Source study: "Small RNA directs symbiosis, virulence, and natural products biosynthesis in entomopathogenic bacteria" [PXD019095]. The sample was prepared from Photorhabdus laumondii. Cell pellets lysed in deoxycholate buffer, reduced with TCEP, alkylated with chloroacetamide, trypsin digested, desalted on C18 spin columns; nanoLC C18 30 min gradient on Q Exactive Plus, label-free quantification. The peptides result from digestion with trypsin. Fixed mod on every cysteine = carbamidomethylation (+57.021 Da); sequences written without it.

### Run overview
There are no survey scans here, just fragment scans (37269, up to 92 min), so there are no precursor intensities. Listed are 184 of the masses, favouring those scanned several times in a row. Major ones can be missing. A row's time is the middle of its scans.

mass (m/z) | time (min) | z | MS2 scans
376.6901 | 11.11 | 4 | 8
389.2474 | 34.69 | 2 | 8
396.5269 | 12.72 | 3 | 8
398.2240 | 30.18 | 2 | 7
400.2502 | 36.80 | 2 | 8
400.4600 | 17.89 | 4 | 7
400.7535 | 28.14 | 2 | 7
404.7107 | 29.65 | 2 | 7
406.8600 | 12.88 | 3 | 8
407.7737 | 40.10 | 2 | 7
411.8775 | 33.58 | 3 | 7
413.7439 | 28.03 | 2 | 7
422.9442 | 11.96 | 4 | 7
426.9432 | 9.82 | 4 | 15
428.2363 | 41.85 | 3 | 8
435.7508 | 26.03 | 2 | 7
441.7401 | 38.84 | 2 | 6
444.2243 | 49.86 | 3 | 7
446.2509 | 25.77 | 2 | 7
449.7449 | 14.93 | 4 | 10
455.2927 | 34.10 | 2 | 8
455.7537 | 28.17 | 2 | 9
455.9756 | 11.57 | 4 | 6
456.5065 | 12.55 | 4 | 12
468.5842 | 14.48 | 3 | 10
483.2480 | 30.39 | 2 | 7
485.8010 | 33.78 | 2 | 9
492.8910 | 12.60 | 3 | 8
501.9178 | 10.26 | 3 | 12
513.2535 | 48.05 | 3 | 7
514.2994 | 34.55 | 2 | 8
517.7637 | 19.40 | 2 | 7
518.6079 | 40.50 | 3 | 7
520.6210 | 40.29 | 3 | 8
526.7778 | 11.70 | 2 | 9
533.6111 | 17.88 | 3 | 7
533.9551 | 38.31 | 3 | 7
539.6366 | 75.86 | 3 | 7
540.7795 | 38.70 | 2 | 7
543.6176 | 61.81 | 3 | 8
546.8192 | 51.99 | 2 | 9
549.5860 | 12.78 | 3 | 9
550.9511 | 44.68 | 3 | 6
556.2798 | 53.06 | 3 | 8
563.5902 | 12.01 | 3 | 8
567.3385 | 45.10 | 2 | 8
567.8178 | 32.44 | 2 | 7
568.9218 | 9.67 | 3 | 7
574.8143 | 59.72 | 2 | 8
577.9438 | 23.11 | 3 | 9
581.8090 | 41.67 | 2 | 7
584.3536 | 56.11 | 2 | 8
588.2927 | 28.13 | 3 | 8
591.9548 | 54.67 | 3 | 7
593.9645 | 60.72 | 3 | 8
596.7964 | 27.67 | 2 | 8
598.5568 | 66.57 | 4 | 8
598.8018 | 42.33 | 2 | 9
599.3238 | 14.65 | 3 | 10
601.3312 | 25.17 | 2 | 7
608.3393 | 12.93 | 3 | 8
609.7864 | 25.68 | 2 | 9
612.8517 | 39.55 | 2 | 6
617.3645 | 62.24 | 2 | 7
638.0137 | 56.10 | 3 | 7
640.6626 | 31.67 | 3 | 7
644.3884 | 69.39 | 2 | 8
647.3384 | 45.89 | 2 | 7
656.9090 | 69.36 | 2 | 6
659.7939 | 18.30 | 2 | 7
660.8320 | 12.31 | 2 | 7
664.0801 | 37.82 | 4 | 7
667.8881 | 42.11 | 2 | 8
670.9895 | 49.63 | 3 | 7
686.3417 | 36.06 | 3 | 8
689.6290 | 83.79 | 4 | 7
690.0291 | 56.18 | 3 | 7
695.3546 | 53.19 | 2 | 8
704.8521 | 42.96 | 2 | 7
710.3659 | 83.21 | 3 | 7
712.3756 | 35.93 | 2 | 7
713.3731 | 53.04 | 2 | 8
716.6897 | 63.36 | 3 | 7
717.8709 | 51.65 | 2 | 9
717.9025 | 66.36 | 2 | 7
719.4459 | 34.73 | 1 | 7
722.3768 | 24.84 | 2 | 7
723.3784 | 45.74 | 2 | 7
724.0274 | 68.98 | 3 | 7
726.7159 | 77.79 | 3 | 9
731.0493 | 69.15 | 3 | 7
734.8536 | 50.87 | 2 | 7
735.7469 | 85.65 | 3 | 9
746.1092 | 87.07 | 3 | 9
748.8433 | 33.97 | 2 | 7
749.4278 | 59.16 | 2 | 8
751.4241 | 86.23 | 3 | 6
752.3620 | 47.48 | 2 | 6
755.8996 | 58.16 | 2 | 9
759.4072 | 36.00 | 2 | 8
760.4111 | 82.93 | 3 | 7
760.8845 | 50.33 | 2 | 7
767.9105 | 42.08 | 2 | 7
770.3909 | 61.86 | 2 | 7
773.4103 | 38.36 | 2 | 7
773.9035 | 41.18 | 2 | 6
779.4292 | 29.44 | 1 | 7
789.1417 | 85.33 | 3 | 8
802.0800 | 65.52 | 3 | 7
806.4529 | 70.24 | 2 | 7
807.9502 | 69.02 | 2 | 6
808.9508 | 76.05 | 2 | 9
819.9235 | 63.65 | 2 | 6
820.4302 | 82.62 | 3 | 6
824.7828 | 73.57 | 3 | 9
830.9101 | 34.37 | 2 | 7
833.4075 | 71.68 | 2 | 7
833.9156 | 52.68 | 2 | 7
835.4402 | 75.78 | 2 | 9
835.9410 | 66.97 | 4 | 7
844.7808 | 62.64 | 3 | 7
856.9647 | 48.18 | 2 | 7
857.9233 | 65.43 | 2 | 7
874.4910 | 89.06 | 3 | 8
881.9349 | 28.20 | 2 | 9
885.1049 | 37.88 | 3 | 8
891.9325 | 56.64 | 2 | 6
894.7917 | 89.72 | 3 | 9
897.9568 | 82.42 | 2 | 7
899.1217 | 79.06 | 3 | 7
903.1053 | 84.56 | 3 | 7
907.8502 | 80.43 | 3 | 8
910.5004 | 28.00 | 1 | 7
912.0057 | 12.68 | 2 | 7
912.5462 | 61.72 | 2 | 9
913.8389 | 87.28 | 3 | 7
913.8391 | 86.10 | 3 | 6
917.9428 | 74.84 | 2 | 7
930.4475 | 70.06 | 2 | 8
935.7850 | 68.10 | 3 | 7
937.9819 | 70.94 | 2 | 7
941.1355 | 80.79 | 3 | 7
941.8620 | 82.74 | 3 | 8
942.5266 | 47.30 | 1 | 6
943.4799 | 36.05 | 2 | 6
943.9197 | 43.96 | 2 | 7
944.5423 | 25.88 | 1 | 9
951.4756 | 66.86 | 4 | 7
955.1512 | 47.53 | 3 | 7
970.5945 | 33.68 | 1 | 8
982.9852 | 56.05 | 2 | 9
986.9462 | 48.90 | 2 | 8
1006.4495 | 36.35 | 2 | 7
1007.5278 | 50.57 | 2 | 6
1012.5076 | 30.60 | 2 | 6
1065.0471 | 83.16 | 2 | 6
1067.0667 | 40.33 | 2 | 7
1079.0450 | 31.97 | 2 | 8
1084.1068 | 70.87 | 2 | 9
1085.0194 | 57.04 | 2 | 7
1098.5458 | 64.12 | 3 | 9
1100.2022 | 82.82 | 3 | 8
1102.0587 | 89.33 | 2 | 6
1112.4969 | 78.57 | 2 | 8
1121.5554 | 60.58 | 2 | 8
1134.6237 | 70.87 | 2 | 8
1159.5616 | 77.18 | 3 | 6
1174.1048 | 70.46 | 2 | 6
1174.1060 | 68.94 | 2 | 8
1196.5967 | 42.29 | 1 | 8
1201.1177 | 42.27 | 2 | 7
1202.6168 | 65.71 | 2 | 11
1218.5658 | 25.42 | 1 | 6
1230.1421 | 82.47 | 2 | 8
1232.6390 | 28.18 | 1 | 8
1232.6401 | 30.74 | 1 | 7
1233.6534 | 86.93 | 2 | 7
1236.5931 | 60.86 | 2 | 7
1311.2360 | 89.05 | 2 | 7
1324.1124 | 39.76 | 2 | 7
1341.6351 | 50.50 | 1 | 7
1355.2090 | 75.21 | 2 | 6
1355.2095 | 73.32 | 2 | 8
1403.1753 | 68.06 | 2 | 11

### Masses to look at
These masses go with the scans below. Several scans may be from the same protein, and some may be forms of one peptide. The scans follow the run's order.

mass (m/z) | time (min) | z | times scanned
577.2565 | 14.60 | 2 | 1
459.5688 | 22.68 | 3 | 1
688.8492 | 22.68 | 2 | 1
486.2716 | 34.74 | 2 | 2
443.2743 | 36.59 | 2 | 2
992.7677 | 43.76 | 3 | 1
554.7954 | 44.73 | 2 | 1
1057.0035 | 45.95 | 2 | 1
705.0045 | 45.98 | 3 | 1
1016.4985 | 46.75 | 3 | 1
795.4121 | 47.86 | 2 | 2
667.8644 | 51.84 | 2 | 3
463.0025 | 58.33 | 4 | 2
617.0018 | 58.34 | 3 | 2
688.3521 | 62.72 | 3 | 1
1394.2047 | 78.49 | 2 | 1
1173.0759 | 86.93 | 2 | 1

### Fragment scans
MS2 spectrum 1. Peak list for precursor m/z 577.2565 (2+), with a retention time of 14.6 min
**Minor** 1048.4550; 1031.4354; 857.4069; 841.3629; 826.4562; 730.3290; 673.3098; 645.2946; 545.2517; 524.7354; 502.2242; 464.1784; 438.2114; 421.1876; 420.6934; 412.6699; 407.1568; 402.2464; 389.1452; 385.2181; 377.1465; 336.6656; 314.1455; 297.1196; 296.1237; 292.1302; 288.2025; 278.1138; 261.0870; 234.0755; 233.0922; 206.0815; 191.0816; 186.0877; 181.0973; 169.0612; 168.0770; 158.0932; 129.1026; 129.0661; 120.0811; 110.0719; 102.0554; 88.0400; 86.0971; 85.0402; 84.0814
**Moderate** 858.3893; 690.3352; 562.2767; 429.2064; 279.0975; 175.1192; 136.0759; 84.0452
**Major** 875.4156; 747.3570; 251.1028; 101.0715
Match: DYQGQCNLR (almost certain, 99%)
Protein: Glutamine--tRNA ligase (glnS, Q7N743)
Peak assignments: y1 = 175.1192, y2 = 288.2025, y3 = 402.2464, y4 = 562.2767, y5 = 690.3352, y6 = 747.3570, y7 = 875.4156, y7^2+ = 438.2114, b2 = 279.0975, b3 = 407.1568, b4 = 464.1784, y1-NH3 = 158.0932, y3-NH3 = 385.2181, y4-NH3 = 545.2517, y5-NH3 = 673.3098, y6-NH3 = 730.3290, y7-NH3 = 858.3893, b2-H2O = 261.0870, b3-H2O = 389.1452, a1 = 88.0400, a2 = 251.1028, int QG = 186.0877, int YQ = 292.1302, int QGQ = 314.1455, imm(Q-NH3) = 84.0452, imm(L/I) = 86.0971, imm(Q) = 101.0715, imm(Y) = 136.0759

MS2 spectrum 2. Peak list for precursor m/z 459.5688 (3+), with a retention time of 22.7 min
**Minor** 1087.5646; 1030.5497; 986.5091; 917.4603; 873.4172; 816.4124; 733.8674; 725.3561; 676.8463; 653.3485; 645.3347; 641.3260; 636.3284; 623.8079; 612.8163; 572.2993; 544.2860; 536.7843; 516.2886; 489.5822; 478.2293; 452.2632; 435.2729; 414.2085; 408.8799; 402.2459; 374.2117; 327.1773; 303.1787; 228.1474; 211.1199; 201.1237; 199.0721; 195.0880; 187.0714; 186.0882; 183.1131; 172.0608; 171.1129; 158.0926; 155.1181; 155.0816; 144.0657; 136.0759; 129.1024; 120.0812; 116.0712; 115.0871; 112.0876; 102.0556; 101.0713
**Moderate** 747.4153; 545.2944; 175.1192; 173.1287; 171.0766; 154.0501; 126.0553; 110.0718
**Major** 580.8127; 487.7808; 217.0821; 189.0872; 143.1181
Match: SEADARPTNFIR (almost certain, 99%)
Protein: Glutamine--tRNA ligase (glnS, Q7N743)
Peak assignments: y1 = 175.1192, y3 = 435.2729, y6 = 747.4153, y6^2+ = 374.2117, y7^2+ = 452.2632, y8^2+ = 487.7808, y9^2+ = 545.2944, y10^2+ = 580.8127, y11^2+ = 645.3347, b2 = 217.0821, y1-NH3 = 158.0926, y9-NH3^2+ = 536.7843, y10-NH3^2+ = 572.2993, y11-H2O^2+ = 636.3284, b2-H2O = 199.0721, a2 = 189.0872, int AD = 187.0714, int AR = 228.1474, int ADAR = 414.2085, imm(E) = 102.0556, imm(R-NH3) = 112.0876, imm(F) = 120.0812

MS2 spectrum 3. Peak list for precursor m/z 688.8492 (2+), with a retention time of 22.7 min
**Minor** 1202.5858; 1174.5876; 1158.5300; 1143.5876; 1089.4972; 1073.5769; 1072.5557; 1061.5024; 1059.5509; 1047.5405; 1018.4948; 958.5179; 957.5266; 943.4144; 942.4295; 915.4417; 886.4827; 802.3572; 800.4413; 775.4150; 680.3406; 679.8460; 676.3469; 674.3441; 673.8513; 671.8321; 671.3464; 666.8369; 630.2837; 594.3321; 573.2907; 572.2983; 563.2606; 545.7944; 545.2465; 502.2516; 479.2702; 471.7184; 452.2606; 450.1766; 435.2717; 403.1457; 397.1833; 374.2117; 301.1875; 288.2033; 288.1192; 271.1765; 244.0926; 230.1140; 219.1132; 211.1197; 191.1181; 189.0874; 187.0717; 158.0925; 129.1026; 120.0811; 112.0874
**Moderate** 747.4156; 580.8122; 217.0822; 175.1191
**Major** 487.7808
The same neutral mass as scan 2, at another charge and at about the same time. The peaks in common include that scan's b2, y1, y3, y6, y6^2+, y7^2+, y8^2+ and y10^2+.
Match: SEADARPTNFIR (almost certain, 99%)
Protein: Glutamine--tRNA ligase (glnS, Q7N743)
Peak assignments: y1 = 175.1191, y2 = 288.2033, y3 = 435.2717, y6 = 747.4156, y6^2+ = 374.2117, y7^2+ = 452.2606, y8^2+ = 487.7808, y10^2+ = 580.8122, b2 = 217.0822, b3 = 288.1192, b4 = 403.1457, b6 = 630.2837, b9 = 942.4295, b9^2+ = 471.7184, b10 = 1089.4972, b10^2+ = 545.2465, b11 = 1202.5858, y1-NH3 = 158.0925, y2-NH3 = 271.1765, y7-NH3 = 886.4827, y8-NH3 = 957.5266, y8-NH3^2+ = 479.2702, y9-NH3 = 1072.5557, y10-NH3 = 1143.5876, y10-NH3^2+ = 572.2983, a2 = 189.0874, a10 = 1061.5024, a11 = 1174.5876, prec-H2O^2+ = 679.8460, prec-NH3^2+ = 680.3406, int AD = 187.0717, imm(R-NH3) = 112.0874, imm(F) = 120.0811, y8-NH3 isotope = 958.5179, y9-NH3 isotope = 1073.5769

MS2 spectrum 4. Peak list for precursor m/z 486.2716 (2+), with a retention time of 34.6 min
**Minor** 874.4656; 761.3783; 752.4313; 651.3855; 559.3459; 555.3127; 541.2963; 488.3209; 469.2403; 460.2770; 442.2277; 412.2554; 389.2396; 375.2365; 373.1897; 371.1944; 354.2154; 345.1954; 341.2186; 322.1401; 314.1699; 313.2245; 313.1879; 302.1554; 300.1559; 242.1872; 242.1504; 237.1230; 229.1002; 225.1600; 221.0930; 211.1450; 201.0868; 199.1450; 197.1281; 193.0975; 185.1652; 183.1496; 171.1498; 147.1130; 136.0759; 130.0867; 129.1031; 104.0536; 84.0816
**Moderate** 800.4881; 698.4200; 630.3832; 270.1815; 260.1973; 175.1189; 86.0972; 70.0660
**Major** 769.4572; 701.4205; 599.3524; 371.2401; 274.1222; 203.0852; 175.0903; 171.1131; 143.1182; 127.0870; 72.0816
Match: AMAVLDPVR (almost certain, 99%)
Protein: Glutamine--tRNA ligase (glnS, Q7N743)
Peak assignments: y1 = 175.1189, y3 = 371.2401, y5 = 599.3524, y6 = 698.4200, y7 = 769.4572, b2 = 203.0852, b3 = 274.1222, b4 = 373.1897, y3-NH3 = 354.2154, y4-NH3 = 469.2403, y7-NH3 = 752.4313, a2 = 175.0903, a4 = 345.1954, int PV = 197.1281, int MAV = 302.1554, imm(P) = 70.0660, imm(V) = 72.0816, imm(L/I) = 86.0972, imm(M) = 104.0536
Probably co-isolated: AVVAAVAELK (2+, m/z 485.80): y1 = 147.1130, b2 = 171.1131, y2 = 260.1973, b3 = 270.1815, b4 = 341.2186, y3 = 389.2396, b5 = 412.2554, y4 = 460.2770, y5 = 559.3459, y6 = 630.3832, y7 = 701.4205, y8 = 800.4881

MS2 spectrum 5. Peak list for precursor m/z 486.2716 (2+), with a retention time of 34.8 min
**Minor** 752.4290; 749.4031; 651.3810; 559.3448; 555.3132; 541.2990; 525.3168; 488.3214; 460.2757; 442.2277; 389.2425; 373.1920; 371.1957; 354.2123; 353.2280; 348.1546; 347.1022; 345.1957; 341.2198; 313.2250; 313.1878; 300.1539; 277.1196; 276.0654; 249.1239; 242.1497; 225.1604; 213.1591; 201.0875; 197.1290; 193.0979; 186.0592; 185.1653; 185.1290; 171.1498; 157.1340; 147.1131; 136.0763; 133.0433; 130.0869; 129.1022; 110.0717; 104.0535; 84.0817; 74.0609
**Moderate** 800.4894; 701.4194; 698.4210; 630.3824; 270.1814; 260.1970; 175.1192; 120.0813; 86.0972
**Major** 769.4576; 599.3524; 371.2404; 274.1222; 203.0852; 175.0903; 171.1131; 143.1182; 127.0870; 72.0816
The same precursor as scan 4 and at about the same time. The peaks in common include that scan's b2, b3, b4, y1, y3, y5, y6 and y7.
Match: AMAVLDPVR (almost certain, 99%)
Protein: Glutamine--tRNA ligase (glnS, Q7N743)
Peak assignments: y1 = 175.1192, y3 = 371.2404, y5 = 599.3524, y6 = 698.4210, y7 = 769.4576, b2 = 203.0852, b3 = 274.1222, b4 = 373.1920, y3-H2O = 353.2280, y3-NH3 = 354.2123, y7-NH3 = 752.4290, a2 = 175.0903, a4 = 345.1957, int VL-CO = 185.1653, int PV = 197.1290, int VL = 213.1591, imm(V) = 72.0816, imm(L/I) = 86.0972, imm(M) = 104.0535
Probably co-isolated: AVVAAVAELK (2+, m/z 485.80): y1 = 147.1131, b2 = 171.1131, y2 = 260.1970, b3 = 270.1814, b4 = 341.2198, y3 = 389.2425, y4 = 460.2757, y5 = 559.3448, y6 = 630.3824, y7 = 701.4194, y8 = 800.4894

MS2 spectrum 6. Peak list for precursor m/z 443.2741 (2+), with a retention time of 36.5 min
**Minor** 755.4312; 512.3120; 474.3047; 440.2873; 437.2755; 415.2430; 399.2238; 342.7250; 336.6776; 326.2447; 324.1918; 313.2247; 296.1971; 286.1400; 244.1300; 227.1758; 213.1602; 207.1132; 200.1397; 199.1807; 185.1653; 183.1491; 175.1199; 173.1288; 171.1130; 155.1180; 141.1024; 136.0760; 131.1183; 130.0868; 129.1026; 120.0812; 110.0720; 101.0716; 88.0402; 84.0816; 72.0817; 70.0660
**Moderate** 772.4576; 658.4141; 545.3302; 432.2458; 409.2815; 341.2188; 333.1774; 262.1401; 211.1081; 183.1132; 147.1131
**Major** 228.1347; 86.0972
Match: LNLLVADK (almost certain, 99%)
Protein: Glutamine--tRNA ligase (glnS, Q7N743)
Peak assignments: y1 = 147.1131, y2 = 262.1401, y3 = 333.1774, y4 = 432.2458, y5 = 545.3302, y6 = 658.4141, y7 = 772.4576, b2 = 228.1347, b3 = 341.2188, y1-H2O = 129.1026, y1-NH3 = 130.0868, y2-H2O = 244.1300, y7-NH3 = 755.4312, b2-NH3 = 211.1081, b3-NH3 = 324.1918, b4-NH3 = 437.2755, a2 = 200.1397, a3 = 313.2247, int VA = 171.1130, int LV-CO = 185.1653, int LL-CO = 199.1807, int LV = 213.1602, int LL = 227.1758, int VAD = 286.1400, int LLV = 326.2447, int LVAD = 399.2238, int NLLV = 440.2873, imm(V) = 72.0817, imm(K-NH3) = 84.0816, imm(L/I) = 86.0972, imm(D) = 88.0402

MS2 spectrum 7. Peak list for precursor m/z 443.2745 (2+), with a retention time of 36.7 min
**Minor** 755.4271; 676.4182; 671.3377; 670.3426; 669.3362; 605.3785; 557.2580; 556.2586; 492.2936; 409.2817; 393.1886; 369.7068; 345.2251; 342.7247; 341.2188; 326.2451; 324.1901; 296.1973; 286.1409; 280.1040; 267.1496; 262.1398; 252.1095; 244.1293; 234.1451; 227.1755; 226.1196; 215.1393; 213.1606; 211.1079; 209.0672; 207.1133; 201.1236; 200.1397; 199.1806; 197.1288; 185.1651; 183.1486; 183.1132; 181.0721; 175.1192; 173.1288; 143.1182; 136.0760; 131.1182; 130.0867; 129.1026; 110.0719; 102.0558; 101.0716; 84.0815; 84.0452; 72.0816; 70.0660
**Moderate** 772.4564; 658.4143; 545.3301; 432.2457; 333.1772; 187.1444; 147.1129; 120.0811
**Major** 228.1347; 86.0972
The same precursor as scan 6 and at about the same time. The peaks in common include scan 6's b3, y1, y2, y3, y4, y5, y6 and y7.
Match: LNLLVADK (almost certain, 99%)
Protein: Glutamine--tRNA ligase (glnS, Q7N743)
Peak assignments: y1 = 147.1129, y2 = 262.1398, y3 = 333.1772, y4 = 432.2457, y5 = 545.3301, y6 = 658.4143, y7 = 772.4564, b2 = 228.1347, b3 = 341.2188, y1-H2O = 129.1026, y1-NH3 = 130.0867, y2-H2O = 244.1293, y7-NH3 = 755.4271, b2-NH3 = 211.1079, b3-NH3 = 324.1901, a2 = 200.1397, int LV-CO = 185.1651, int LL-CO = 199.1806, int LV = 213.1606, int LL = 227.1755, int VAD = 286.1409, int LLV = 326.2451, imm(V) = 72.0816, imm(K-NH3) = 84.0815, imm(L/I) = 86.0972

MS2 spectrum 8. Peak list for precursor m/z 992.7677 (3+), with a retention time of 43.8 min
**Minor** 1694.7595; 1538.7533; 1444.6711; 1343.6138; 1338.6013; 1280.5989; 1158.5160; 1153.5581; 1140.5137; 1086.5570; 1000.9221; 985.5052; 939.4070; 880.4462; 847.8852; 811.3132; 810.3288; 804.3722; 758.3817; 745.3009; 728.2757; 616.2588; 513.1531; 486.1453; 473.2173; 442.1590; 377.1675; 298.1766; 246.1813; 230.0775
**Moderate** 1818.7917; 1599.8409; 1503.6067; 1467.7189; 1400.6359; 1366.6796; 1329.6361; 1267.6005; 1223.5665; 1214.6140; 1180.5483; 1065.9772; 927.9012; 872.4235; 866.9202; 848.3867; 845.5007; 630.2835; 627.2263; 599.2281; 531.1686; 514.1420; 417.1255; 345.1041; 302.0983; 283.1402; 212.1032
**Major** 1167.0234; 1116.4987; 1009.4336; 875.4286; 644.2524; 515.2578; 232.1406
Match: DADDNITTIYCSYDDQTLNKDPADGR (almost certain, 99%)
Protein: Glutamine--tRNA ligase (glnS, Q7N743)
Peak assignments: y2 = 232.1406, y5 = 515.2578, y6 = 630.2835, y7 = 758.3817, y8 = 872.4235, y9 = 985.5052, y10 = 1086.5570, y11 = 1214.6140, y12 = 1329.6361, y13 = 1444.6711, y14^2+ = 804.3722, y15 = 1694.7595, y15^2+ = 847.8852, y16^2+ = 927.9012, y17^2+ = 1009.4336, y18^2+ = 1065.9772, y19^2+ = 1116.4987, y20^2+ = 1167.0234, y21^2+ = 1223.5665, b3 = 302.0983, b4 = 417.1255, b5 = 531.1686, b6 = 644.2524, b7 = 745.3009, y17-NH3^2+ = 1000.9221, y20-NH3^2+ = 1158.5160, b5-H2O = 513.1531, b5-NH3 = 514.1420, b6-NH3 = 627.2263, b7-NH3 = 728.2757, a6 = 616.2588, int DN = 230.0775, int DDN = 345.1041, y15^2+ isotope = 848.3867

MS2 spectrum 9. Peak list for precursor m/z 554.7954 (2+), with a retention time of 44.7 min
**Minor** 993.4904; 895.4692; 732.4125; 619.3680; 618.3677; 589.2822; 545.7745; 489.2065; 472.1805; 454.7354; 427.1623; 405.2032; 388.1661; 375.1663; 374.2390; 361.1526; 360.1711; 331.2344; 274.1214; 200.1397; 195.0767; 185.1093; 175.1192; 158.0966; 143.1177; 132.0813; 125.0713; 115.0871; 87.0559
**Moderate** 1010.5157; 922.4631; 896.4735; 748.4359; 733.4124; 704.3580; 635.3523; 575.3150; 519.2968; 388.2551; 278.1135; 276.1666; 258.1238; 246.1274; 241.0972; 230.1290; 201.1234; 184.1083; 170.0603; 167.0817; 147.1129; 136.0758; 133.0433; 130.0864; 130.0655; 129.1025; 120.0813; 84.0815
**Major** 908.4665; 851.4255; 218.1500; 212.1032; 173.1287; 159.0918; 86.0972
Match: SICLNFGVAK (almost certain, 99%)
Protein: Glutamine--tRNA ligase (glnS, Q7N743)
Peak assignments: y1 = 147.1129, y2 = 218.1500, y4 = 374.2390, y6 = 635.3523, y7 = 748.4359, y8 = 908.4665, y8^2+ = 454.7354, b2 = 201.1234, b3 = 361.1526, y1-H2O = 129.1025, y1-NH3 = 130.0864, y2-H2O = 200.1397, a2 = 173.1287, int CLN = 388.1661, imm(K-NH3) = 84.0815, imm(L/I) = 86.0972, imm(N) = 87.0559, imm(F) = 120.0813, imm(C(cam)) = 133.0433

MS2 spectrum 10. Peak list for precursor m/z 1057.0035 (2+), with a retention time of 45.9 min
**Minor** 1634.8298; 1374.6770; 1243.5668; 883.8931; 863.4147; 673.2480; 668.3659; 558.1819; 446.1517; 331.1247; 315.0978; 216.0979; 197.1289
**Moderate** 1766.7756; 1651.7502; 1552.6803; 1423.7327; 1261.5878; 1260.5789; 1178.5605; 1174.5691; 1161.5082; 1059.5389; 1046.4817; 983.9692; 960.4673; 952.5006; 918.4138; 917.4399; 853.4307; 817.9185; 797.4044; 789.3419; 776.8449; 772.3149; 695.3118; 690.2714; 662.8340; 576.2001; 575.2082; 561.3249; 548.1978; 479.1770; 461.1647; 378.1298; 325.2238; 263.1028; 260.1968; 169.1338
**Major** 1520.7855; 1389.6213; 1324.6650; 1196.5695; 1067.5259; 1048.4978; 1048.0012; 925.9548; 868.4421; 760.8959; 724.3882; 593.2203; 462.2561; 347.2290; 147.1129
Match: FDDTNPVKEDVEYVDSIK (almost certain, 99%)
Protein: Glutamine--tRNA ligase (glnS, Q7N743)
Peak assignments: y1 = 147.1129, y2 = 260.1968, y3 = 347.2290, y4 = 462.2561, y5 = 561.3249, y6 = 724.3882, y7 = 853.4307, y8 = 952.5006, y9 = 1067.5259, y10 = 1196.5695, y11 = 1324.6650, y11^2+ = 662.8340, y12 = 1423.7327, y13 = 1520.7855, y13^2+ = 760.8959, y14 = 1634.8298, y14^2+ = 817.9185, y15^2+ = 868.4421, y16^2+ = 925.9548, b2 = 263.1028, b3 = 378.1298, b4 = 479.1770, b5 = 593.2203, b6 = 690.2714, b7 = 789.3419, b8 = 917.4399, b9 = 1046.4817, b10 = 1161.5082, b11 = 1260.5789, b12 = 1389.6213, b12^2+ = 695.3118, b13 = 1552.6803, b13^2+ = 776.8449, b14 = 1651.7502, b15 = 1766.7756, b15^2+ = 883.8931, y10-H2O = 1178.5605, b4-H2O = 461.1647, b5-H2O = 575.2082, b5-NH3 = 576.2001, b6-NH3 = 673.2480, b7-NH3 = 772.3149, prec-H2O^2+ = 1048.0012, prec-NH3^2+ = 1048.4978, int PV-CO = 169.1338, int PV = 197.1289, int TN = 216.0979, int PVK = 325.2238, int DTN = 331.1247, int DDTN = 446.1517, int PVKEDV = 668.3659, b11 isotope = 1261.5878

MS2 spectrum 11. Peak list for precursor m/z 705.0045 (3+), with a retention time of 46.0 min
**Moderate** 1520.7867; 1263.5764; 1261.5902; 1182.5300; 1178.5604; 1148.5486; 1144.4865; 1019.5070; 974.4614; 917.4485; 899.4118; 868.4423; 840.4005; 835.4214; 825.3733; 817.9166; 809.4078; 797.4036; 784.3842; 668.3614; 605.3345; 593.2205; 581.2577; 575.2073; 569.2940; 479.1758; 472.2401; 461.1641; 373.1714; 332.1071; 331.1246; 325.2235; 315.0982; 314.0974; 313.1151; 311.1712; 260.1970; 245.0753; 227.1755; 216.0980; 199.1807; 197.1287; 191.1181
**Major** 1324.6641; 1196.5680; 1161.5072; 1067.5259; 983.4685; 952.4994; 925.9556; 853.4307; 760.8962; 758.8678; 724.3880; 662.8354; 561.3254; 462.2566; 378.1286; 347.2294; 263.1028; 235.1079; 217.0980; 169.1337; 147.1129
Same neutral mass as scan 10, at another charge and at about the same time. Recurring here: scan 10's y10, y11, y11^2+, y13, y13^2+, y14^2+, y15^2+ and y16^2+.
Match: FDDTNPVKEDVEYVDSIK (almost certain, 99%)
Protein: Glutamine--tRNA ligase (glnS, Q7N743)
Peak assignments: y1 = 147.1129, y2 = 260.1970, y3 = 347.2294, y4 = 462.2566, y5 = 561.3254, y6 = 724.3880, y7 = 853.4307, y8 = 952.4994, y9 = 1067.5259, y10 = 1196.5680, y11 = 1324.6641, y11^2+ = 662.8354, y13 = 1520.7867, y13^2+ = 760.8962, y14^2+ = 817.9166, y15^2+ = 868.4423, y16^2+ = 925.9556, y17^2+ = 983.4685, b2 = 263.1028, b3 = 378.1286, b4 = 479.1758, b5 = 593.2205, b10 = 1161.5072, b10^2+ = 581.2577, y7-H2O = 835.4214, y10-H2O = 1178.5604, y14-NH3^2+ = 809.4078, y17-H2O^2+ = 974.4614, b4-H2O = 461.1641, b5-H2O = 575.2073, b10-NH3 = 1144.4865, a2 = 235.1079, int PV-CO = 169.1337, int PV = 197.1287, int TN = 216.0980, int ED = 245.0753, int NPV = 311.1712, int DTN-H2O = 313.1151, int DDT-H2O = 314.0974, int PVK = 325.2235, int DTN = 331.1246, int DDT = 332.1071, int KED = 373.1714, int VKED = 472.2401, int PVKED = 569.2940, int PVKEDV = 668.3614

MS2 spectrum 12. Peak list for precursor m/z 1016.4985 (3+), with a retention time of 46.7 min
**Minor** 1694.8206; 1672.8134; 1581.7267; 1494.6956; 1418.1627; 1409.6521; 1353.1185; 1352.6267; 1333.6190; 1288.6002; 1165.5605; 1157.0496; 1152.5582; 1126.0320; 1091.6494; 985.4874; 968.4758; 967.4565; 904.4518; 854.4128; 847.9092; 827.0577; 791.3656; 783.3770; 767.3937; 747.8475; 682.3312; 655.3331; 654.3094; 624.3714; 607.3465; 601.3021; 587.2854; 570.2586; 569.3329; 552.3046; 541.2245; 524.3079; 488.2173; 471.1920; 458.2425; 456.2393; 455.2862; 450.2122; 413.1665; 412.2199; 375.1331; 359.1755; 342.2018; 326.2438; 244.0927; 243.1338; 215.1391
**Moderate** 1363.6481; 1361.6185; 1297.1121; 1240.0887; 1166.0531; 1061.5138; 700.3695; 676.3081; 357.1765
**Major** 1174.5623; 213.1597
Match: LVIENMPEGEQILSMPNHPNKPEMGSR (almost certain, 99%)
Protein: Glutamine--tRNA ligase (glnS, Q7N743)
Peak assignments: y4 = 450.2122, y6 = 676.3081, y10 = 1152.5582, y12 = 1363.6481, y12^2+ = 682.3312, y13 = 1494.6956, y13^2+ = 747.8475, y14 = 1581.7267, y14^2+ = 791.3656, y15 = 1694.8206, y15^2+ = 847.9092, y16^2+ = 904.4518, y17^2+ = 968.4758, y19^2+ = 1061.5138, y20^2+ = 1126.0320, y21^2+ = 1174.5623, y22^2+ = 1240.0887, y23^2+ = 1297.1121, y24^2+ = 1361.6185, y25^2+ = 1418.1627, b2 = 213.1597, b3 = 326.2438, b4 = 455.2862, b5 = 569.3329, b6 = 700.3695, y21-H2O^2+ = 1165.5605, y21-NH3^2+ = 1166.0531, y24-H2O^2+ = 1352.6267, y24-NH3^2+ = 1353.1185, y25-NH3^2+ = 1409.6521, b5-NH3 = 552.3046, int IE-CO = 215.1391, int IE = 243.1338, int EN = 244.0927, int VIE = 342.2018, int IEN = 357.1765, int ENM = 375.1331, int PEGE = 413.1665, int VIEN = 456.2393, int IENM = 488.2173, int PEGEQ = 541.2245, int PEGEQI = 654.3094

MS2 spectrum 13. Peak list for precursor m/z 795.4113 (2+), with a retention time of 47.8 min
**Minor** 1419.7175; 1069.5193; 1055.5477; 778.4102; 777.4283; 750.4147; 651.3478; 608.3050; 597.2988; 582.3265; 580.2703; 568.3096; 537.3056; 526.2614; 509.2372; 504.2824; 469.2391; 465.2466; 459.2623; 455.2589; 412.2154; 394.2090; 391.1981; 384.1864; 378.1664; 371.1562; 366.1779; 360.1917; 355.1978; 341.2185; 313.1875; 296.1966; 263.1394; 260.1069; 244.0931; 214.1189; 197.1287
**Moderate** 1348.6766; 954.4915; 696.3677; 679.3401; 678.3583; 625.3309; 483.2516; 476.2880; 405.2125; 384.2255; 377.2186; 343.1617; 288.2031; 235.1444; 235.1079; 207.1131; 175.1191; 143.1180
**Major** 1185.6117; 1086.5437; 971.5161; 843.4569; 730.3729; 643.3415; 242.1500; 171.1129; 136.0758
Match: GLAYVDQLSPEEIR (almost certain, 99%)
Protein: Glutamine--tRNA ligase (glnS, Q7N743)
Peak assignments: y1 = 175.1191, y2 = 288.2031, y5 = 643.3415, y6 = 730.3729, y7 = 843.4569, y8 = 971.5161, y9 = 1086.5437, y10 = 1185.6117, y11 = 1348.6766, y12 = 1419.7175, b2 = 171.1129, b3 = 242.1500, b4 = 405.2125, b5 = 504.2824, y5-H2O = 625.3309, y8-NH3 = 954.4915, y9-NH3 = 1069.5193, a2 = 143.1180, a4 = 377.2186, a5 = 476.2880, int AY-CO = 207.1131, int AY = 235.1079, int YV-CO = 235.1444, int DQ = 244.0931, int YV = 263.1394, int VDQ = 343.1617, int YVD = 378.1664, imm(Y) = 136.0758

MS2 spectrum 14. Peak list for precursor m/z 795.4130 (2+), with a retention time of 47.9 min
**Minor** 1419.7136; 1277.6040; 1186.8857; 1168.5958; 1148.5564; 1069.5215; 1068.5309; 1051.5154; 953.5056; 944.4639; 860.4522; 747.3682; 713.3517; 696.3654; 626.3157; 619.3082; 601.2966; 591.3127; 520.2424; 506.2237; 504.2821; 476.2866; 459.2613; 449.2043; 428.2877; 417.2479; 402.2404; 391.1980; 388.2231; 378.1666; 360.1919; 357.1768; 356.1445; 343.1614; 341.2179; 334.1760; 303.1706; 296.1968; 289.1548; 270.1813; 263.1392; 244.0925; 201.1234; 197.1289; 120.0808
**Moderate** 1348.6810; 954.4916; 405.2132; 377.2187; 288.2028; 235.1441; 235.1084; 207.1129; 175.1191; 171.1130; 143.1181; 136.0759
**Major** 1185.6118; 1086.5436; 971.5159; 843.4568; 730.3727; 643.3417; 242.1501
The same precursor as scan 13 and at about the same time. Recurring here: scan 13's y5, y6, y7, y8, y9, y10, y11 and y12.
Match: GLAYVDQLSPEEIR (almost certain, 99%)
Protein: Glutamine--tRNA ligase (glnS, Q7N743)
Peak assignments: y1 = 175.1191, y2 = 288.2028, y3 = 417.2479, y5 = 643.3417, y6 = 730.3727, y7 = 843.4568, y8 = 971.5159, y9 = 1086.5436, y10 = 1185.6118, y11 = 1348.6810, y12 = 1419.7136, b2 = 171.1130, b3 = 242.1501, b4 = 405.2132, b5 = 504.2821, b6 = 619.3082, b7 = 747.3682, b8 = 860.4522, y5-NH3 = 626.3157, y6-NH3 = 713.3517, y8-H2O = 953.5056, y8-NH3 = 954.4916, y9-H2O = 1068.5309, y9-NH3 = 1069.5215, y10-NH3 = 1168.5958, b6-H2O = 601.2966, a2 = 143.1181, a4 = 377.2187, a5 = 476.2866, a6 = 591.3127, int LS = 201.1234, int AY-CO = 207.1129, int AY = 235.1084, int YV-CO = 235.1441, int DQ = 244.0925, int YV = 263.1392, int AYV = 334.1760, int VDQ = 343.1614, int PEE = 356.1445, int DQL = 357.1768, int YVD = 378.1666, int AYVD = 449.2043, int YVDQ = 506.2237, imm(Y) = 136.0759

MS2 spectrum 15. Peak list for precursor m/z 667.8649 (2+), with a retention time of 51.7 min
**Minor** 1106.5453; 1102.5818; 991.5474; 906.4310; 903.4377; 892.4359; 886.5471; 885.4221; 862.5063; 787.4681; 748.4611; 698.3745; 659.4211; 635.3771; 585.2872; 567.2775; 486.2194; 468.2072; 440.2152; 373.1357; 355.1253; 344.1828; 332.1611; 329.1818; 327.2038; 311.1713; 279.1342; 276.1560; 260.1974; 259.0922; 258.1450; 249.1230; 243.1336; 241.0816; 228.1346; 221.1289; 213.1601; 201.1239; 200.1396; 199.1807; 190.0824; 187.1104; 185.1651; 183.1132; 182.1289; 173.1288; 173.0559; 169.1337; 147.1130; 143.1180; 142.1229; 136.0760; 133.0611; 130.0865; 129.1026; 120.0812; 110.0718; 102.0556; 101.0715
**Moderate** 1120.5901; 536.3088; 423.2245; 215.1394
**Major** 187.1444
Match: TIEENLVLFEK (almost certain, 99%)
Protein: Glutamine--tRNA ligase (glnS, Q7N743)
Peak assignments: y1 = 147.1130, y2 = 276.1560, y3 = 423.2245, y4 = 536.3088, y5 = 635.3771, y6 = 748.4611, y7 = 862.5063, y8 = 991.5474, y9 = 1120.5901, b2 = 215.1394, b3 = 344.1828, y1-H2O = 129.1026, y1-NH3 = 130.0865, y2-H2O = 258.1450, y9-H2O = 1102.5818, a2 = 187.1444, int LV-CO = 185.1651, int NL-CO = 200.1396, int LV = 213.1601, int NL = 228.1346, int EE-H2O = 241.0816, int IE = 243.1336, int EE = 259.0922, int NLV = 327.2038, int EEN-H2O = 355.1253, int EEN = 373.1357, int IEEN = 486.2194, imm(E) = 102.0556, imm(F) = 120.0812

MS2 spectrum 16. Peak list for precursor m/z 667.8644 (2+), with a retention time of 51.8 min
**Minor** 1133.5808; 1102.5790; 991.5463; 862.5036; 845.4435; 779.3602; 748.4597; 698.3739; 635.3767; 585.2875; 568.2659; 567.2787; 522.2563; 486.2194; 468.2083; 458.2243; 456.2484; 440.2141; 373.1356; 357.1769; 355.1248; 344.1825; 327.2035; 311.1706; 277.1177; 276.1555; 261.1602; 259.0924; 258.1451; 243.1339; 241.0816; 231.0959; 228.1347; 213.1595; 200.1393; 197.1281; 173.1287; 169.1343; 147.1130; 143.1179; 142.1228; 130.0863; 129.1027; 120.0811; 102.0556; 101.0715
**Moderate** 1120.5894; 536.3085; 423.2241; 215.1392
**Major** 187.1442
Same precursor as scan 15 and at about the same time. Recurring here: scan 15's y2, y3, y4, y5, y6, y7, y8 and y9.
Match: TIEENLVLFEK (almost certain, 99%)
Protein: Glutamine--tRNA ligase (glnS, Q7N743)
Peak assignments: y1 = 147.1130, y2 = 276.1555, y3 = 423.2241, y4 = 536.3085, y5 = 635.3767, y6 = 748.4597, y7 = 862.5036, y8 = 991.5463, y9 = 1120.5894, b2 = 215.1392, b3 = 344.1825, y1-H2O = 129.1027, y1-NH3 = 130.0863, y2-H2O = 258.1451, y9-H2O = 1102.5790, b2-H2O = 197.1281, a2 = 187.1442, int NL-CO = 200.1393, int LV = 213.1595, int NL = 228.1347, int EE-CO = 231.0959, int EE-H2O = 241.0816, int IE = 243.1339, int EE = 259.0924, int LF = 261.1602, int FE = 277.1177, int NLV = 327.2035, int EEN-H2O = 355.1248, int ENL = 357.1769, int EEN = 373.1356, int ENLV = 456.2484, int IEEN = 486.2194, imm(E) = 102.0556, imm(F) = 120.0811

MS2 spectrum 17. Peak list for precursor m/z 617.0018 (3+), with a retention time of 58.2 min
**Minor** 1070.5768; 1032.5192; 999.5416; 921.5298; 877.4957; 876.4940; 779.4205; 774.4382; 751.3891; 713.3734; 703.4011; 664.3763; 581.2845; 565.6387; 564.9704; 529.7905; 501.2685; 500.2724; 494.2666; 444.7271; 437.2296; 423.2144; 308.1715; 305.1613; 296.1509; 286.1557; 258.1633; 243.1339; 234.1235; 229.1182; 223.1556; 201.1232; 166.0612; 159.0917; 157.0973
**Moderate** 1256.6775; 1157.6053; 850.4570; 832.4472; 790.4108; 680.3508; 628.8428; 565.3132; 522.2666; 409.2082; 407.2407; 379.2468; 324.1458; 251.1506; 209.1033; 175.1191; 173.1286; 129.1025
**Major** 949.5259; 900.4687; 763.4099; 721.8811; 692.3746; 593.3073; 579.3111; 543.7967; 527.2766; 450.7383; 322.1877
Match: GVIHWVSAVHAVAAEFR (almost certain, 99%)
Protein: Glutamine--tRNA ligase (glnS, Q7N743)
Peak assignments: y1 = 175.1191, y2 = 322.1877, y4 = 522.2666, y7 = 763.4099, y8 = 900.4687, y8^2+ = 450.7383, y9 = 999.5416, y9^2+ = 500.2724, y10 = 1070.5768, y13^2+ = 721.8811, y14^2+ = 790.4108, y15^3+ = 564.9704, b2 = 157.0973, b4 = 407.2407, b7 = 779.4205, b8 = 850.4570, b9 = 949.5259, b10^2+ = 543.7967, b11^2+ = 579.3111, b12^2+ = 628.8428, y2-NH3 = 305.1613, y10-NH3^2+ = 527.2766, y13-NH3^2+ = 713.3734, b8-H2O = 832.4472, a2 = 129.1025, a4 = 379.2468, a9 = 921.5298, int HA = 209.1033, int IH-CO = 223.1556, int IH = 251.1506, int WV-CO = 258.1633, int WV = 286.1557, int HW-CO = 296.1509, int AVH = 308.1715, int HW = 324.1458, int HWV = 423.2144, int IHW = 437.2296, imm(W) = 159.0917

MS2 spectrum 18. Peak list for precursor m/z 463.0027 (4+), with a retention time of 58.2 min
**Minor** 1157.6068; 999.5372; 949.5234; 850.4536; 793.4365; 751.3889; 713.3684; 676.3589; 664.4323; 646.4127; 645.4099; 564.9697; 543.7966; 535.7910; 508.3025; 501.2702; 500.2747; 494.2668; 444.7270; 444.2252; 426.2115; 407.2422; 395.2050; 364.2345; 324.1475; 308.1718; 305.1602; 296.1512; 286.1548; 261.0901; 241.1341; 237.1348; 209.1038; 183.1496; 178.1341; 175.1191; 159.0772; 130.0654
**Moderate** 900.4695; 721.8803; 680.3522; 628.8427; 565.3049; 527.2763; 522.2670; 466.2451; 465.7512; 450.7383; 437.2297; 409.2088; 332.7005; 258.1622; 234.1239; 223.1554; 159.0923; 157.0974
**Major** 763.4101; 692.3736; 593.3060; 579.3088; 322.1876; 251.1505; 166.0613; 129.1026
Same neutral mass as scan 17, at another charge and at about the same time. Shared peaks include scan 17's y4, y7, y8, y8^2+, y9, y9^2+, y13^2+ and y15^3+.
Match: GVIHWVSAVHAVAAEFR (almost certain, 99%)
Protein: Glutamine--tRNA ligase (glnS, Q7N743)
Peak assignments: y1 = 175.1191, y2 = 322.1876, y4 = 522.2670, y7 = 763.4101, y8 = 900.4695, y8^2+ = 450.7383, y9 = 999.5372, y9^2+ = 500.2747, y10^2+ = 535.7910, y13^2+ = 721.8803, y14^3+ = 527.2763, y15^3+ = 564.9697, b2 = 157.0974, b4 = 407.2422, b8 = 850.4536, b9 = 949.5234, b10^2+ = 543.7966, b11^2+ = 579.3088, b12^2+ = 628.8427, y2-NH3 = 305.1602, y13-NH3^2+ = 713.3684, a2 = 129.1026, int SA = 159.0772, int HA = 209.1038, int IH-CO = 223.1554, int VH = 237.1348, int IH = 251.1505, int WV-CO = 258.1622, int WV = 286.1548, int HW-CO = 296.1512, int AVH = 308.1718, int HW = 324.1475, int SAVH = 395.2050, int IHW = 437.2297, int WVSA = 444.2252, imm(W) = 159.0923

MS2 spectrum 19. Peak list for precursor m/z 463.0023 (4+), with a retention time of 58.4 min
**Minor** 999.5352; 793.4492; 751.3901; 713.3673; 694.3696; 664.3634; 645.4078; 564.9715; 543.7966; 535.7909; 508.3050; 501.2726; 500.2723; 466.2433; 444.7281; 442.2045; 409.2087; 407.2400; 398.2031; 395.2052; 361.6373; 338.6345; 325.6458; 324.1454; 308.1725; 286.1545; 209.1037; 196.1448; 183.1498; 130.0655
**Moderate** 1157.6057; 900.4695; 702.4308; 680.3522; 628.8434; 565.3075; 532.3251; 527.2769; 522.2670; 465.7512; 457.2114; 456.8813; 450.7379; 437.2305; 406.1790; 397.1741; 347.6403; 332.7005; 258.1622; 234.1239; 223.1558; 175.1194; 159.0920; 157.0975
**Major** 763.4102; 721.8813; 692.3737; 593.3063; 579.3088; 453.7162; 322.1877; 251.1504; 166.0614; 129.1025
The same precursor as scan 18 and at about the same time. Shared peaks include that scan's y8, y8^2+, y9, y9^2+, y10^2+, y13^2+, y14^3+ and y15^3+.
Match: GVIHWVSAVHAVAAEFR (almost certain, 99%)
Protein: Glutamine--tRNA ligase (glnS, Q7N743)
Peak assignments: y1 = 175.1194, y2 = 322.1877, y4 = 522.2670, y7 = 763.4102, y8 = 900.4695, y8^2+ = 450.7379, y9 = 999.5352, y9^2+ = 500.2723, y10^2+ = 535.7909, y13^2+ = 721.8813, y14^3+ = 527.2769, y15^3+ = 564.9715, b2 = 157.0975, b4 = 407.2400, b10^2+ = 543.7966, b11^2+ = 579.3088, b12^2+ = 628.8434, b13^2+ = 664.3634, y13-NH3^2+ = 713.3673, a2 = 129.1025, int HA = 209.1037, int IH-CO = 223.1558, int IH = 251.1504, int WV-CO = 258.1622, int WV = 286.1545, int AVH = 308.1725, int HW = 324.1454, int SAVH = 395.2052, int IHW = 437.2305, imm(W) = 159.0920, y15^3+ isotope = 565.3075

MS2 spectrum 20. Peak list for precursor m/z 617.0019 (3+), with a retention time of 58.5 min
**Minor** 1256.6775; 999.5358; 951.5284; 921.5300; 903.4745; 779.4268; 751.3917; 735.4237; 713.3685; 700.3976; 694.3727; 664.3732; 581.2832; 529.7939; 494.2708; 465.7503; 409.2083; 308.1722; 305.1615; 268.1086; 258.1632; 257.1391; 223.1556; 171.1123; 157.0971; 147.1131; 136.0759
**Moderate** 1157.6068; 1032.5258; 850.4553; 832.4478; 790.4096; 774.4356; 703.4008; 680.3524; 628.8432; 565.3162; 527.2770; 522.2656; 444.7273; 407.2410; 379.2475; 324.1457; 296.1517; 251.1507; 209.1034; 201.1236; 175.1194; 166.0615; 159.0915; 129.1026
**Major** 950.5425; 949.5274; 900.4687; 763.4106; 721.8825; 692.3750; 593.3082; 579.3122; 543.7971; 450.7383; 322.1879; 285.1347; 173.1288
The same precursor as scan 17 and at about the same time. Recurring here: scan 17's y2, y4, y7, y8, y8^2+, y9, y13^2+ and y14^2+.
Match: GVIHWVSAVHAVAAEFR (almost certain, 99%)
Protein: Glutamine--tRNA ligase (glnS, Q7N743)
Peak assignments: y1 = 175.1194, y2 = 322.1879, y4 = 522.2656, y7 = 763.4106, y8 = 900.4687, y8^2+ = 450.7383, y9 = 999.5358, y13^2+ = 721.8825, y14^2+ = 790.4096, b2 = 157.0971, b4 = 407.2410, b7 = 779.4268, b8 = 850.4553, b9 = 949.5274, b10^2+ = 543.7971, b11 = 1157.6068, b11^2+ = 579.3122, b12 = 1256.6775, b12^2+ = 628.8432, b13^2+ = 664.3732, y2-NH3 = 305.1615, y10-NH3^2+ = 527.2770, y13-NH3^2+ = 713.3685, b8-H2O = 832.4478, a2 = 129.1026, a4 = 379.2475, a9 = 921.5300, int AV = 171.1123, int HA = 209.1034, int IH-CO = 223.1556, int IH = 251.1507, int HW-CO = 296.1517, int AVH = 308.1722, int HW = 324.1457, imm(W) = 159.0915

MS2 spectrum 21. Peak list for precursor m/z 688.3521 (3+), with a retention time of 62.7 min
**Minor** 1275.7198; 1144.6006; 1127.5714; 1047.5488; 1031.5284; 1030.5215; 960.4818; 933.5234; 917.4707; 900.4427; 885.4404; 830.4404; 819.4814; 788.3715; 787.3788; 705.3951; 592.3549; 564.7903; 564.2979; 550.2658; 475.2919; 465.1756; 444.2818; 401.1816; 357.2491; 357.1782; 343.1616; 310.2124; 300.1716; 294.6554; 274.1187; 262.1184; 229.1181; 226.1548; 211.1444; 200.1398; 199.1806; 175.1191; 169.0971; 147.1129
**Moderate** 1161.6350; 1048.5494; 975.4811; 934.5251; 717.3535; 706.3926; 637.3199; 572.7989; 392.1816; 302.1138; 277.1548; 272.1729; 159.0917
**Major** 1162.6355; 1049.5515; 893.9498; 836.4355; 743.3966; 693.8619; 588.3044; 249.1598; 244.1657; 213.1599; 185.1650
Match: LYDWVLENITIDCRPR (almost certain, 99%)
Protein: Glutamine--tRNA ligase (glnS, Q7N743)
Peak assignments: y1 = 175.1191, y2 = 272.1729, y4 = 588.3044, y4^2+ = 294.6554, y7 = 917.4707, y9^2+ = 572.7989, y10^2+ = 637.3199, y11^2+ = 693.8619, y12^2+ = 743.3966, y13^2+ = 836.4355, y14^2+ = 893.9498, y15^2+ = 975.4811, b2 = 277.1548, b3 = 392.1816, y5-H2O^2+ = 343.1616, y7-NH3 = 900.4427, y9-NH3 = 1127.5714, y14-NH3^2+ = 885.4404, a2 = 249.1598, int ID = 229.1181, int DW-CO = 274.1187, int DW = 302.1138, int LEN = 357.1782, int DWV = 401.1816, int YDW = 465.1756, imm(W) = 159.0917
Probably co-isolated: VLIDNLNFSLPK (2+, m/z 686.90): y1 = 147.1129, b2 = 213.1599, y2 = 244.1657, y3 = 357.2491, y4 = 444.2818, y6 = 705.3951, y9 = 1047.5488

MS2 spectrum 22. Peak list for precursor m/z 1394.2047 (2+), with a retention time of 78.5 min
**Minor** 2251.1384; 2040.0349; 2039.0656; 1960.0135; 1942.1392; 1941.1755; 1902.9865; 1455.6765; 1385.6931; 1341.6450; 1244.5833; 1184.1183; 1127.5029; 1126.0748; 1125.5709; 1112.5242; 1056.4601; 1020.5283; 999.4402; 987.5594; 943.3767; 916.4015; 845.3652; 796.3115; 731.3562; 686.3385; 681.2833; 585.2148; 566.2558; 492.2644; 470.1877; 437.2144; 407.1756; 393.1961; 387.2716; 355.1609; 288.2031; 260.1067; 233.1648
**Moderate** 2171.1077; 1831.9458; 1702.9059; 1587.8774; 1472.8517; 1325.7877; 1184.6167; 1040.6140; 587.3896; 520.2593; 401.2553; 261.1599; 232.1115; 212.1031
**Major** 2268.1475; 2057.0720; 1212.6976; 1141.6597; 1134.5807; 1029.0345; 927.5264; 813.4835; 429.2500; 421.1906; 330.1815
Match: LFCVPNPGAEDDFLATINPESLVIR (almost certain, 99%)
Protein: Glutamine--tRNA ligase (glnS, Q7N743)
Peak assignments: y2 = 288.2031, y3 = 387.2716, y5 = 587.3896, y7 = 813.4835, y8 = 927.5264, y9 = 1040.6140, y10 = 1141.6597, y11 = 1212.6976, y12 = 1325.7877, y13 = 1472.8517, y14 = 1587.8774, y15 = 1702.9059, y16 = 1831.9458, y17 = 1902.9865, y18 = 1960.0135, y19 = 2057.0720, y19^2+ = 1029.0345, y20 = 2171.1077, y21 = 2268.1475, y21^2+ = 1134.5807, y22^2+ = 1184.1183, b2 = 261.1599, b3 = 421.1906, b4 = 520.2593, b6 = 731.3562, y19-H2O = 2039.0656, y19-NH3 = 2040.0349, y19-NH3^2+ = 1020.5283, y21-NH3 = 2251.1384, y21-H2O^2+ = 1125.5709, y21-NH3^2+ = 1126.0748, a2 = 233.1648, a3 = 393.1961, a4 = 492.2644, prec-NH3^2+ = 1385.6931, int PN = 212.1031, int CV-CO = 232.1115, int CV = 260.1067, int PGAE = 355.1609, int FCV = 407.1756, int PNPGA = 437.2144, int PGAED = 470.1877, int PNPGAE = 566.2558, int PGAEDD = 585.2148, y22^2+ isotope = 1184.6167

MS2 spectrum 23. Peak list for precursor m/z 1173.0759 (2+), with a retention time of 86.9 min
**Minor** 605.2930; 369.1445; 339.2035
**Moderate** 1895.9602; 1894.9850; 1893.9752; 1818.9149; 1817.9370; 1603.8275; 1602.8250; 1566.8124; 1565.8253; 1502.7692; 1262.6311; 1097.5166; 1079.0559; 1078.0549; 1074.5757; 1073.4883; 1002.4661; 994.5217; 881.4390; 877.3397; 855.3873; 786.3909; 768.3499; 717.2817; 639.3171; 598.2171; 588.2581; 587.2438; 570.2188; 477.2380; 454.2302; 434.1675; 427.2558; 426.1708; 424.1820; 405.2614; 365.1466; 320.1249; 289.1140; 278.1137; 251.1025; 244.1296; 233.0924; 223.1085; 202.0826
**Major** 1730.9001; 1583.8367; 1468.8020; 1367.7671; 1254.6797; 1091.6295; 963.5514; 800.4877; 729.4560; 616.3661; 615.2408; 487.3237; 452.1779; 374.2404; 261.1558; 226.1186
Match: YSSNYFDTLYQYAIELINK (almost certain, 99%)
Protein: Glutamine--tRNA ligase (glnS, Q7N743)
Peak assignments: y2 = 261.1558, y3 = 374.2404, y4 = 487.3237, y5 = 616.3661, y6 = 729.4560, y7 = 800.4877, y8 = 963.5514, y10 = 1254.6797, y11 = 1367.7671, y12 = 1468.8020, y13 = 1583.8367, y14 = 1730.9001, y15 = 1893.9752, b2 = 251.1025, b4 = 452.1779, b5 = 615.2408, b7 = 877.3397, y2-NH3 = 244.1296, y9-NH3 = 1074.5757, y13-H2O = 1565.8253, y13-NH3 = 1566.8124, b2-H2O = 233.0924, b3-H2O = 320.1249, b4-H2O = 434.1675, b5-NH3 = 598.2171, a2 = 223.1085, a4 = 424.1820, a5 = 587.2438, int SN = 202.0826, int NY = 278.1137, int SSN = 289.1140, int SNY = 365.1466, int YFD = 426.1708, int AIEL = 427.2558, int FDTL = 477.2380, y15 isotope = 1894.9850, y15 2nd isotope = 1895.9602

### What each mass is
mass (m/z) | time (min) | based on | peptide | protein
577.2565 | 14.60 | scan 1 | DYQGQCNLR | glnS
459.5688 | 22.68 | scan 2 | SEADARPTNFIR | glnS
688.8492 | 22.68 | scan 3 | SEADARPTNFIR | glnS
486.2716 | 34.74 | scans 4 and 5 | AMAVLDPVR | glnS
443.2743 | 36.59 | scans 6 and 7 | LNLLVADK | glnS
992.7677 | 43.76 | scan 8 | DADDNITTIYCSYDDQTLNKDPADGR | glnS
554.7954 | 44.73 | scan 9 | SICLNFGVAK | glnS
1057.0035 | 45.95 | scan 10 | FDDTNPVKEDVEYVDSIK | glnS
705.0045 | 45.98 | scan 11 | FDDTNPVKEDVEYVDSIK | glnS
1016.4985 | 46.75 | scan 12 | LVIENMPEGEQILSMPNHPNKPEMGSR | glnS
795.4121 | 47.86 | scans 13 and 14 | GLAYVDQLSPEEIR | glnS
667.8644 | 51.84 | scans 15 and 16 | TIEENLVLFEK | glnS
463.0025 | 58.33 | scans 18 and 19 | GVIHWVSAVHAVAAEFR | glnS
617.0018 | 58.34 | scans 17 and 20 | GVIHWVSAVHAVAAEFR | glnS
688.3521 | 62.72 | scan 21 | LYDWVLENITIDCRPR | glnS
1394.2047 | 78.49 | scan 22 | LFCVPNPGAEDDFLATINPESLVIR | glnS
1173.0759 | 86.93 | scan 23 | YSSNYFDTLYQYAIELINK | glnS

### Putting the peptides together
- Scans 1, 2, 3, 4, 5, 6, 7, 8, 9, 10, 11, 12, 13, 14, 15, 16, 17, 18, 19, 20, 21, 22 and 23: 14 peptides of Glutamine--tRNA ligase (glnS, Q7N743). These scans cover residues 2-13, 47-83, 99-131, 150-160, 240-255, 274-281, 343-378, 426-451, 455-471 and 476-500 of its 555 residues.